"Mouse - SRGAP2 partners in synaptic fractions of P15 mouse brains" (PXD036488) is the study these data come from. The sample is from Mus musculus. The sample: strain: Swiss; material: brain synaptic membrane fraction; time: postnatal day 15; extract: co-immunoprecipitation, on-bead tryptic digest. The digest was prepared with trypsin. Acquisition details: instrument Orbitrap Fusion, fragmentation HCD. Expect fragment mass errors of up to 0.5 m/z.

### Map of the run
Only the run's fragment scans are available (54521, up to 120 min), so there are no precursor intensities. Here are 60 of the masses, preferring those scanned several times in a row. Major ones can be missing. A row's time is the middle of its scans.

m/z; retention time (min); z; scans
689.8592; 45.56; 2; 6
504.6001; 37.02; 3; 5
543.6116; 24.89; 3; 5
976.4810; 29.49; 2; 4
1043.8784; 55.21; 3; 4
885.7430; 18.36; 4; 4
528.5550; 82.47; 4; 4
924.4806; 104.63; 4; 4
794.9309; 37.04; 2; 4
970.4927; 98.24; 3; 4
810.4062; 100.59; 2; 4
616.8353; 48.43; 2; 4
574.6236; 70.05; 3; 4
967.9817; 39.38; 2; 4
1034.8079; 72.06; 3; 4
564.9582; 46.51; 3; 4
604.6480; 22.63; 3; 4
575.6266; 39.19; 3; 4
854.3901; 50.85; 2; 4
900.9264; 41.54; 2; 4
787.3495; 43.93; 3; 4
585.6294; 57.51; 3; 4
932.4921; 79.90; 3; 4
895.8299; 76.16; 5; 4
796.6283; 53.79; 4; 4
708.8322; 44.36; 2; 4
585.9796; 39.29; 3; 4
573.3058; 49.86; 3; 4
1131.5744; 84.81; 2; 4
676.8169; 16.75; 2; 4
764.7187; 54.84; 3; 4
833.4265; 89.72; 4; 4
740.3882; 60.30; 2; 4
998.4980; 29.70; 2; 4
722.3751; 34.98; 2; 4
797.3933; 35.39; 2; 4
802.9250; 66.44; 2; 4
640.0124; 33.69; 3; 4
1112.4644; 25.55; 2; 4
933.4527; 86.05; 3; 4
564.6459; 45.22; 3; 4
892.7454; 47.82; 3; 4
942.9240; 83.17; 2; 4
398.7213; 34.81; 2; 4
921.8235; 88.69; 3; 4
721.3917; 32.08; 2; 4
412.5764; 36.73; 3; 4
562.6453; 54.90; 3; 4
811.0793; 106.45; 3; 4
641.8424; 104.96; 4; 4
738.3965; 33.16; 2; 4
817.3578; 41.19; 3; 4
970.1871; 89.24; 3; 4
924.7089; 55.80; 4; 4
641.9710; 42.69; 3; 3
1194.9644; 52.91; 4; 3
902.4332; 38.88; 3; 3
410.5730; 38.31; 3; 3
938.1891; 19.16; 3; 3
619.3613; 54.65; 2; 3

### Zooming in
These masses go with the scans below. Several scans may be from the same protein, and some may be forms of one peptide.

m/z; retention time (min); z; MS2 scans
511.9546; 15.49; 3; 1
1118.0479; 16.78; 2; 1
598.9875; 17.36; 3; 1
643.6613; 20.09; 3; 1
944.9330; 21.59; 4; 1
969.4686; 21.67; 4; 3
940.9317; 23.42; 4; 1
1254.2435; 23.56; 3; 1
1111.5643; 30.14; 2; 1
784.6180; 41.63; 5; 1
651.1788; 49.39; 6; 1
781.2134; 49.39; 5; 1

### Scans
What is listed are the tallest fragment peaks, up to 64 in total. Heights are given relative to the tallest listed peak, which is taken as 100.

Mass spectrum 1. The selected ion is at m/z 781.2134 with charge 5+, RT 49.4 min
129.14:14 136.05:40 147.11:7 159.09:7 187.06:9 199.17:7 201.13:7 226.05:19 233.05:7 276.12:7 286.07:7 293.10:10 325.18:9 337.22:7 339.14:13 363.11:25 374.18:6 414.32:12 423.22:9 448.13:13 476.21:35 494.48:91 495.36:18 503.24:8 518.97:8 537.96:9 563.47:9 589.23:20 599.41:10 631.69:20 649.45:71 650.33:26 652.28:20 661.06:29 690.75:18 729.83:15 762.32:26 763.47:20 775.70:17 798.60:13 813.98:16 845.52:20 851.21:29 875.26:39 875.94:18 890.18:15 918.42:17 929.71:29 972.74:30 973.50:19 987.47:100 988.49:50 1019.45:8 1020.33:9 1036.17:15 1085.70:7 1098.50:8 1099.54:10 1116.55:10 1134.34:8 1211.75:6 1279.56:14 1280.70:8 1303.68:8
Ions assigned:
y8+	987.47
y8++	494.48
y5+	649.45
y8+ 13C	988.49
imm(Y)	136.05
b24+++	875.26
b4+	476.21
b26+++	972.74
b25+++	929.71
b12++	661.06
y6+	762.32
y5+ 13C	650.33
b3+	363.11
b5+	589.23
b7+	845.52
b2+	226.05
b22+++	813.98
y1-H2O+	129.14
y10+	1279.56
a4+	448.13
y9-NH3+ or y29-H2O+++	1099.54
y9+	1116.55
y5++	325.18
b7++	423.22
y10+ 13C	1280.70
y2+	276.12
y1+	147.11
Putative peptide: [Gln->pyro-Glu]-QNHILKQPALGHPGQRPDKEPNLAYEPQLPYIEK (99%)
From: Tight junction protein 1 (Tjp1, P39447)

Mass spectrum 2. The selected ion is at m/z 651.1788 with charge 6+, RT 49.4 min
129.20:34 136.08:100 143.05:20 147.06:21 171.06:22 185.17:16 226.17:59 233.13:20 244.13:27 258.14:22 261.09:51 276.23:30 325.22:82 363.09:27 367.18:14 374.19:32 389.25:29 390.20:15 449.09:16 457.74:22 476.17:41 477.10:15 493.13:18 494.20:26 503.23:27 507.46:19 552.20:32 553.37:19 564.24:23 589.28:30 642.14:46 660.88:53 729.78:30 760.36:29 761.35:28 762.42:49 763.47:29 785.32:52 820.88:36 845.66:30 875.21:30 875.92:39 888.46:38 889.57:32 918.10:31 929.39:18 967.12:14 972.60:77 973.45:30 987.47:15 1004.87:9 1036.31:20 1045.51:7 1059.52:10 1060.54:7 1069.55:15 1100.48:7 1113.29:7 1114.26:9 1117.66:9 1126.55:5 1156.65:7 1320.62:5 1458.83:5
The same neutral mass as scan 1, at another charge and at about the same time. The peaks in common include that scan's b24+++, b26+++, y1+, y2+, y5++, y6+, y8+ and y8++.
Ions assigned:
imm(Y)	136.08
y5++	325.22
b26+++	972.60
b2+	226.17
b12++	660.88
y6+	762.42
b4+	476.17
y1-H2O+	129.20
y4+	552.20
y2+	276.23
b24+++	875.21
b5+	589.28
b7+ or b23-H2O+++	845.66
y6+ 13C	763.47
y3+	389.25
b3+	363.09
y8++	494.20
b10++	564.24
y2-H2O+	258.14
y1+	147.06
b9++	507.46
b4+ 13C	477.10
y8+	987.47
b30+++	1117.66
b27+++	1004.87
b12+	1320.62
b10+	1126.55
Putative peptide: [Gln->pyro-Glu]-QNHILKQPALGHPGQRPDKEPNLAYEPQLPYIEK (99%)
From: Tight junction protein 1 (Tjp1, P39447)

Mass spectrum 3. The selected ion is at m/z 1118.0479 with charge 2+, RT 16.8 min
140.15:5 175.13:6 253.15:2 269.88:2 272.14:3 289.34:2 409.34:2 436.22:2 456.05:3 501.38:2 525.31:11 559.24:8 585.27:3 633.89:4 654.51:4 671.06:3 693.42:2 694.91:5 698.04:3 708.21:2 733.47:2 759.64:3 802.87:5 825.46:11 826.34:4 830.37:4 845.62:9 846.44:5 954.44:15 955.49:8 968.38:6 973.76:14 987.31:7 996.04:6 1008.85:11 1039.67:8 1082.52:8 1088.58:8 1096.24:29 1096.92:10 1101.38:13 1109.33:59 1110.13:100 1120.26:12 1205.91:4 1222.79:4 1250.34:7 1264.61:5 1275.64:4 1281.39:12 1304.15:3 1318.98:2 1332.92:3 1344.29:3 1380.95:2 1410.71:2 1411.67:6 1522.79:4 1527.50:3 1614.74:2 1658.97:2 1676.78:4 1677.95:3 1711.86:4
Ions assigned:
parent-H2O++	1109.33
b8+	954.44
y16++	973.76
y4+	525.31
b7+	825.46
b8+ 13C	955.49
b9+	1082.52
b5+	559.24
y8-NH3+	968.38
y1+	175.13
y11-NH3+	1264.61
y14+	1676.78
b7+ 13C	826.34
y14+ 13C	1677.95
y12+	1410.71
Putative peptide: TSTLRHEEQPAPAYEVHNR (99%)
From: Tight junction protein 1 (Tjp1, P39447)

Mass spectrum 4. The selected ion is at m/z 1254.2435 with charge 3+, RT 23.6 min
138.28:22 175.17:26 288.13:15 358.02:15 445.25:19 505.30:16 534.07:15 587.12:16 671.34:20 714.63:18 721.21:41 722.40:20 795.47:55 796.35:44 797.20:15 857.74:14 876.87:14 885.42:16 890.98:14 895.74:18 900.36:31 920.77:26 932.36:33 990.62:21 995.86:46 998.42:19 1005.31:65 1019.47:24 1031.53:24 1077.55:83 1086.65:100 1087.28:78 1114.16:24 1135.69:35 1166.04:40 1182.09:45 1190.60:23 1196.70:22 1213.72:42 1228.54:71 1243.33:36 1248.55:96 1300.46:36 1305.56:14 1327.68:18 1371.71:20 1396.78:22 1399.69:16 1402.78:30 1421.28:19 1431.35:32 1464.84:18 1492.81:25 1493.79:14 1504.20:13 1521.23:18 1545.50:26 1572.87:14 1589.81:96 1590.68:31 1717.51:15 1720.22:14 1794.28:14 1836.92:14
Ions assigned:
b19++	1086.65
parent-H2O+++	1248.55
y14+	1589.81
b19-H2O++	1077.55
b18++	1005.31
y14++	795.47
b18-H2O++	995.86
y6+	721.21
y25++	1431.35
b8+	900.36
y14+ 13C	1590.68
y8+	920.77
y1+ or b2+	175.17
y13+	1492.81
y9-NH3+	1031.53
y6+ 13C	722.40
a13+	1371.71
b25++	1421.28
b13+	1399.69
y13+ 13C	1493.79
b32++ or y31++	1794.28
y14-NH3+	1572.87
y15++	876.87
Putative peptide: SSEPVREDSSGMHHENQTYPPYSPQAQPQAIHR (90%)
From: Tight junction protein 1 (Tjp1, P39447)

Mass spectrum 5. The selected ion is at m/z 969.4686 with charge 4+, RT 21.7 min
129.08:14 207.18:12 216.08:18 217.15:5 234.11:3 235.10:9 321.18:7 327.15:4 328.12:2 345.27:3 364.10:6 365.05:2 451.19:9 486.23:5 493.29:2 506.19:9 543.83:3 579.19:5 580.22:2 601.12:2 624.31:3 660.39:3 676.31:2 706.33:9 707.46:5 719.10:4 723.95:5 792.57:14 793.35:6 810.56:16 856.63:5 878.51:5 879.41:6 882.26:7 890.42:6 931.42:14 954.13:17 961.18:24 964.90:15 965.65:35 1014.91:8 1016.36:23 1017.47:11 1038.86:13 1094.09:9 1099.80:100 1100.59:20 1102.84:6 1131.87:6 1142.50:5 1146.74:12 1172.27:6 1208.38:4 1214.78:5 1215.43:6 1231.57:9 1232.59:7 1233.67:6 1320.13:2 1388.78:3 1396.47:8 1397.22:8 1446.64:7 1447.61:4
Ions assigned:
y31+++	1099.80
y9+	1016.36
y2-H2O+	216.08
b27+++	954.13
y22+++ or b23+++	810.56
parent-H2O++++	964.90
y26+++	931.42
b15++ or y14++	792.57
y1-H2O+	129.08
y19++	1038.86
y21++ or b22++	1146.74
a2+	207.18
y9+ 13C	1017.47
y20-H2O++ or y31-NH3+++	1094.09
b2+	235.10
b4+	451.19
y11+	1231.57
y26++	1396.47
y3+	321.18
y11+ 13C	1232.59
b3+	364.10
y16++	890.42
b9++	486.23
b5+	579.19
y2+	234.11
b5+ 13C	580.22
b6+	676.31
b3+ 13C	365.05
Putative peptide: SFESKPSAHLPAGHHSEPAKPVHSQSQPNFSSYSSK (99%)
From: Tight junction protein 1 (Tjp1, P39447)

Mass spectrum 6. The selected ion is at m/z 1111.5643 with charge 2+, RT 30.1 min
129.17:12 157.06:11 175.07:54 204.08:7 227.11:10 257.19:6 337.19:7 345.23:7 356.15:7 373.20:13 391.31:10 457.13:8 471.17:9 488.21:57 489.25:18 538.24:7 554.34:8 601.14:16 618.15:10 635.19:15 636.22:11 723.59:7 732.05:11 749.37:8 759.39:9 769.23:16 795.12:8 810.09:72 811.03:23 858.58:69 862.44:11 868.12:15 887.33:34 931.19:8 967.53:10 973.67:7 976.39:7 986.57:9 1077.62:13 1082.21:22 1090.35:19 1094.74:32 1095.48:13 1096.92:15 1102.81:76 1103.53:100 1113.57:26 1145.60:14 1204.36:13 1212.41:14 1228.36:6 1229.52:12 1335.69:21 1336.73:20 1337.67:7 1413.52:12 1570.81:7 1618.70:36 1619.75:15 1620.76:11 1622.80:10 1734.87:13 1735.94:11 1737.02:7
Ions assigned:
parent-NH3++	1103.53
parent-H2O++	1102.81
b4+	488.21
y1+	175.07
b8+	887.33
y11+	1335.69
y11+ 13C	1336.73
b4+ 13C	489.25
b5+	601.14
y15++	868.12
y5+	635.19
y15+	1734.87
b3+	373.20
y1-H2O+	157.06
y15+ 13C	1735.94
y5-NH3+	618.15
b2-NH3+	227.11
b7+	759.39
b4-NH3+	471.17
b3-NH3+	356.15
y12-H2O++	723.59
b14-NH3+	1570.81
y4+	538.24
a3+	345.23
Putative peptide: SREDLSAQPVQTKFPAYER (90%)
From: Tight junction protein 1 (Tjp1, P39447)

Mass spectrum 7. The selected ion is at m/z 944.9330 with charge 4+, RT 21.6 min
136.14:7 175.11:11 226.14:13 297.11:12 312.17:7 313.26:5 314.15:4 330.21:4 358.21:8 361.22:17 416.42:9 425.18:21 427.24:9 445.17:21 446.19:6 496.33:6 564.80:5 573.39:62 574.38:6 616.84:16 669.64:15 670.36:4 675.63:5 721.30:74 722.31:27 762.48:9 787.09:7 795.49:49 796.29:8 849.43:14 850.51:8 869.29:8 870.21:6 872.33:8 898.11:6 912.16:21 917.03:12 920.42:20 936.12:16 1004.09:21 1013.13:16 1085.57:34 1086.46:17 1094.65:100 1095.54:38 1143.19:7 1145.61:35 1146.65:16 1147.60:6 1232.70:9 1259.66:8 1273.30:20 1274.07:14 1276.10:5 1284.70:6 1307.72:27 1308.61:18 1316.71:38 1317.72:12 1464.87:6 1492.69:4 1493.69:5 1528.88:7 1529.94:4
Against scan 4, the neutral mass is about 15.99 Da heavier. The peaks in common include that scan's y6+, y8+, y13+ and y14++. Shifted by that mass, divided by the ion's charge: that scan's b18++ to 1013.13.
Ions assigned:
b19++ or b29+++	1094.65
y6+	721.30
y10++	573.39
y14++	795.49
b23++	1316.71
y10+	1145.61
b19-H2O++	1085.57
y6+ 13C	722.31
b23-H2O++	1307.72
b18-H2O++	1004.09
y3+	425.18
y8+	920.42
b22++	1273.30
y6++	361.22
y10+ 13C	1146.65
y11++	616.84
b18++	1013.13
y7+	849.43
y1+	175.11
b20+++	762.48
y11+	1232.70
y7+ 13C	850.51
imm(Y)	136.14
y2+	312.17
b20++	1143.19
b27++	1528.88
y4+	496.33
y13+	1492.69
Putative peptide: SSEPVREDSSGM[Oxidation]HHENQTYPPYSPQAQPQAIHR (90%)
From: Tight junction protein 1 (Tjp1, P39447)

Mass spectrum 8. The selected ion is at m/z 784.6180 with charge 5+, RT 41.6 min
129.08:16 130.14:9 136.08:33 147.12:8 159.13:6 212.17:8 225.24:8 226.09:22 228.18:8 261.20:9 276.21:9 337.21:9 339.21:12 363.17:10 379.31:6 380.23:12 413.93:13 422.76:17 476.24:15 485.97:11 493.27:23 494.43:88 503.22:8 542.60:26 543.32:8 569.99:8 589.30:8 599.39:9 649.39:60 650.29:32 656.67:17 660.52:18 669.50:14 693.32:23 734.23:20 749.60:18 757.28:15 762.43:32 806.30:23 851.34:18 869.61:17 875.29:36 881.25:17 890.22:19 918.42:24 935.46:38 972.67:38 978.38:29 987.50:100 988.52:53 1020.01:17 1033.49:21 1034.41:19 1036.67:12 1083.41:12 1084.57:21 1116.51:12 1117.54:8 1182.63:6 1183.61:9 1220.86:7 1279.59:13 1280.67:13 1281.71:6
Compared with scan 1, the neutral mass is about 17.02 Da heavier. Shared peaks include scan 1's y1+, y2+, y5+, y6+, y8+, y8++, y9+ and y10+. Moved by the same mass, divided by the ion's charge: scan 1's b3+ to 380.23, b4+ to 493.27, b12++ to 669.50, b25+++ to 935.46, b26+++ to 978.38.
Ions assigned:
y8+	987.50
y8++	494.43
y5+	649.39
y8+ 13C	988.52
b25+++	935.46
imm(Y)	136.08
y5+ 13C	650.29
y6+	762.43
b26+++	978.38
b4+	493.27
b2-NH3+	226.09
b6+	734.23
y27+++	1020.01
y1-H2O+	129.08
b4-NH3+	476.24
b12++	669.50
y10+ 13C	1280.67
y10+	1279.59
y9+	1116.51
b3+	380.23
b3-NH3+	363.17
b11-NH3+	1183.61
y2+	276.21
b5-NH3+	589.30
y9+ 13C	1117.54
y1+	147.12
b11-H2O+	1182.63
Putative peptide: QNHILKQPALGHPGQRPDKEPNLAYEPQLPYIEK (90%)
From: Tight junction protein 1 (Tjp1, P39447)

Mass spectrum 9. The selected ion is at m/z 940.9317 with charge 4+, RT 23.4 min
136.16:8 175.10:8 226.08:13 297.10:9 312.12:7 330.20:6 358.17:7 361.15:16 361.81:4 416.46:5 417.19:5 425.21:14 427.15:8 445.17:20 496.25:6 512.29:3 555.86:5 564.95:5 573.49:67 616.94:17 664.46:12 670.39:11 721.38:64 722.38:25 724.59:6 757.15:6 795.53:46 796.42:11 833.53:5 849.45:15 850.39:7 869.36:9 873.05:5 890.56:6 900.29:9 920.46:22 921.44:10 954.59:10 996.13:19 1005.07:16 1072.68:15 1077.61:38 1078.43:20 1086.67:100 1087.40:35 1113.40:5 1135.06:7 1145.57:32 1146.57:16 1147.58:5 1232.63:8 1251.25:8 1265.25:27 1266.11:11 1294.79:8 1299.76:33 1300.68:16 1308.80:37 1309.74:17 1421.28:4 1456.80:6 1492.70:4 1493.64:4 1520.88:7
Same neutral mass as scan 4, at another charge and at about the same time. Shared peaks include scan 4's b8+, b18++, b19++, b25++, y6+, y8+, y13+ and y14++.
Ions assigned:
b19++	1086.67
y10++	573.49
y6+	721.38
y14++	795.53
b19-H2O++	1077.61
b23++	1308.80
b23-H2O++	1299.76
y10+	1145.57
b22++	1265.25
y6+ 13C	722.38
y8+	920.46
b18-H2O++	996.13
y11++	616.94
y10+ 13C	1146.57
y6++	361.15
b18++	1005.07
y7+	849.45
y3+	425.21
b18+++	670.39
b17++ or y25+++	954.59
y8+ 13C	921.44
b8+	900.29
y11+	1232.63
imm(Y)	136.16
b20++	1135.06
b27++	1520.88
y2+	312.12
y7+ 13C	850.39
b26++	1456.80
y4+	496.25
b15++	833.53
b11-H2O+	1113.40
y13+	1492.70
y13+ 13C	1493.64
b25++	1421.28
Putative peptide: SSEPVREDSSGMHHENQTYPPYSPQAQPQAIHR (99%)
From: Tight junction protein 1 (Tjp1, P39447)

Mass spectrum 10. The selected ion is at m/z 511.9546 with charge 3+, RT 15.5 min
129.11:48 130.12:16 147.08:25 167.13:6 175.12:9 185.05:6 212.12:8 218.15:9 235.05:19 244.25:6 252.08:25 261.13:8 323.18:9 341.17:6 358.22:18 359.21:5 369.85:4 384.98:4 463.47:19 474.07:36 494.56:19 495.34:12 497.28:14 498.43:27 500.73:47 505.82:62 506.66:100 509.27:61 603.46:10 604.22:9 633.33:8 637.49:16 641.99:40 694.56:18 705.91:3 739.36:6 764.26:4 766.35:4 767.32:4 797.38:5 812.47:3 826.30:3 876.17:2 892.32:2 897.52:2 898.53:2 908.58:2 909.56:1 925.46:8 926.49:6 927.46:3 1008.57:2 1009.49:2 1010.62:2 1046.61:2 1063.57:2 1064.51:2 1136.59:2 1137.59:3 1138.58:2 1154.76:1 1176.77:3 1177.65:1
Ions assigned:
parent-H2O+++	505.82
b4+	509.27
y1-H2O+	129.11
y11++	641.99
y12+++	474.07
b2+	252.08
y1+	147.08
b12+++ or y8++	463.47
b2-NH3+	235.05
y3+	358.22
b12++	694.56
b11++	637.49
y11-NH3++ or y11-H2O++	633.33
y2+	261.13
y3-NH3+	341.17
y2-NH3+	244.25
y3+ 13C	359.21
y7+	797.38
y10-NH3+	1137.59
b10+	1176.77
y10-H2O+	1136.59
b9+	1063.57
y9-NH3+	1008.57
y10-NH3+ 13C	1138.58
b9+ 13C	1064.51
y10+	1154.76
b10+ 13C	1177.65
Putative peptide: NHKEVERGIIPNK (99%)
From: Tight junction protein 1 (Tjp1, P39447)

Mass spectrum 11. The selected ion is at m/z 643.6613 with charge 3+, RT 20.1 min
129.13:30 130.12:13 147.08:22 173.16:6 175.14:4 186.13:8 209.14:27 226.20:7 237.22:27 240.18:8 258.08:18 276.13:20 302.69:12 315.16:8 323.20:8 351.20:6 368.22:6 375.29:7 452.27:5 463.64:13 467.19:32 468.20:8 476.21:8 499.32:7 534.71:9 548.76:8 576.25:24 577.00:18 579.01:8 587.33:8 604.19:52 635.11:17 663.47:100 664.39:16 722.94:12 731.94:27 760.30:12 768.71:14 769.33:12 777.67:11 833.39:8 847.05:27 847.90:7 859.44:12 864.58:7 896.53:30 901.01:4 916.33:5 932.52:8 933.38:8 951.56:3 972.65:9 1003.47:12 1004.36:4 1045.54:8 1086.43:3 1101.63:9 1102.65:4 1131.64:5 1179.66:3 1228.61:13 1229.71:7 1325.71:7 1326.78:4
Ions assigned:
y12++	663.47
b5+	604.19
b4+	467.19
y16++	896.53
y1-H2O+	129.13
b2+	237.22
a2+	209.14
y13++	731.94
y15++	847.05
a5+	576.25
y1+	147.08
y2+	276.13
y2-H2O+	258.08
y11+	1228.61
b8++	463.64
y9+	1003.47
b14-NH3++ or b14-H2O++	769.33
b5++	302.69
y13-H2O++	722.94
b14++	777.67
y7+	833.39
y8+	932.52
y4+	476.21
b4+ 13C	468.20
b10++	548.76
y12+	1325.71
y3+	375.29
y11+ 13C	1229.71
b9++	499.32
b6++	351.20
y10+	1131.64
y9+ 13C	1004.36
y12+ 13C	1326.78
Putative peptide: HVDDHPPKAVEEVTVEK (99%)
From: Tight junction protein 1 (Tjp1, P39447)

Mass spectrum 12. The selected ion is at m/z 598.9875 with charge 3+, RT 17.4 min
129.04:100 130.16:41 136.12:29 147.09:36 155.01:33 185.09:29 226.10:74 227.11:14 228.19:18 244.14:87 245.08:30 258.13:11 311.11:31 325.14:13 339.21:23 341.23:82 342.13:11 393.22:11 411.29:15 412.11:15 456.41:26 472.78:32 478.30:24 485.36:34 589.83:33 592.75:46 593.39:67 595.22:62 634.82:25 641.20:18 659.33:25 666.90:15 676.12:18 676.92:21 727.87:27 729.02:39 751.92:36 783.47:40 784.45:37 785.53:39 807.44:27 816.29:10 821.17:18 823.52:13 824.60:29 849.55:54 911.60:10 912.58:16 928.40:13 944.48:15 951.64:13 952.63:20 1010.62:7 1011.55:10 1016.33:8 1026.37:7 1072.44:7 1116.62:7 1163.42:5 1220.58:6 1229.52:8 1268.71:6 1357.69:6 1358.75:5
Ions assigned:
y1-H2O+	129.04
y2+	244.14
y3+	341.23
b3+	226.10
y5+	593.39
y16++	849.55
y14++	785.53
y13++	729.02
y1+	147.09
b2+	155.01
y8++	472.78
y7+	807.44
b14++	727.87
y11++	634.82
b13++	659.33
y4+	478.30
b4+	339.21
y15++	821.17
y8+	944.48
y9+	1072.44
y11+	1268.71
Putative peptide: PGAISTPVKHVDDHPPK (99%)
From: Tight junction protein 1 (Tjp1, P39447)

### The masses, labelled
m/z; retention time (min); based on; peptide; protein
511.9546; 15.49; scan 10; NHKEVERGIIPNK; Tjp1
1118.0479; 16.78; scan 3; TSTLRHEEQPAPAYEVHNR; Tjp1
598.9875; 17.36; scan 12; PGAISTPVKHVDDHPPK; Tjp1
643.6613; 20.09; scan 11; HVDDHPPKAVEEVTVEK; Tjp1
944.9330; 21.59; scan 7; SSEPVREDSSGM[Oxidation]HHENQTYPPYSPQAQPQAIHR; Tjp1
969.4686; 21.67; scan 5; SFESKPSAHLPAGHHSEPAKPVHSQSQPNFSSYSSK; Tjp1
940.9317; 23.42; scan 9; SSEPVREDSSGMHHENQTYPPYSPQAQPQAIHR; Tjp1
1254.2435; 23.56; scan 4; SSEPVREDSSGMHHENQTYPPYSPQAQPQAIHR; Tjp1
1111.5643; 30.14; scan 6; SREDLSAQPVQTKFPAYER; Tjp1
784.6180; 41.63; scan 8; QNHILKQPALGHPGQRPDKEPNLAYEPQLPYIEK; Tjp1
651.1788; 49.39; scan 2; [Gln->pyro-Glu]-QNHILKQPALGHPGQRPDKEPNLAYEPQLPYIEK; Tjp1
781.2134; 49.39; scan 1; [Gln->pyro-Glu]-QNHILKQPALGHPGQRPDKEPNLAYEPQLPYIEK; Tjp1

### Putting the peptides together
- Scans 1, 2, 3, 4, 5, 6, 7, 8, 9, 10, 11 and 12: 8 peptides of Tight junction protein 1 (Tjp1, P39447). These scans cover residues 349-374, 565-577, 617-635, 877-909, 1015-1048, 1151-1169 and 1365-1400 of its 1745 residues.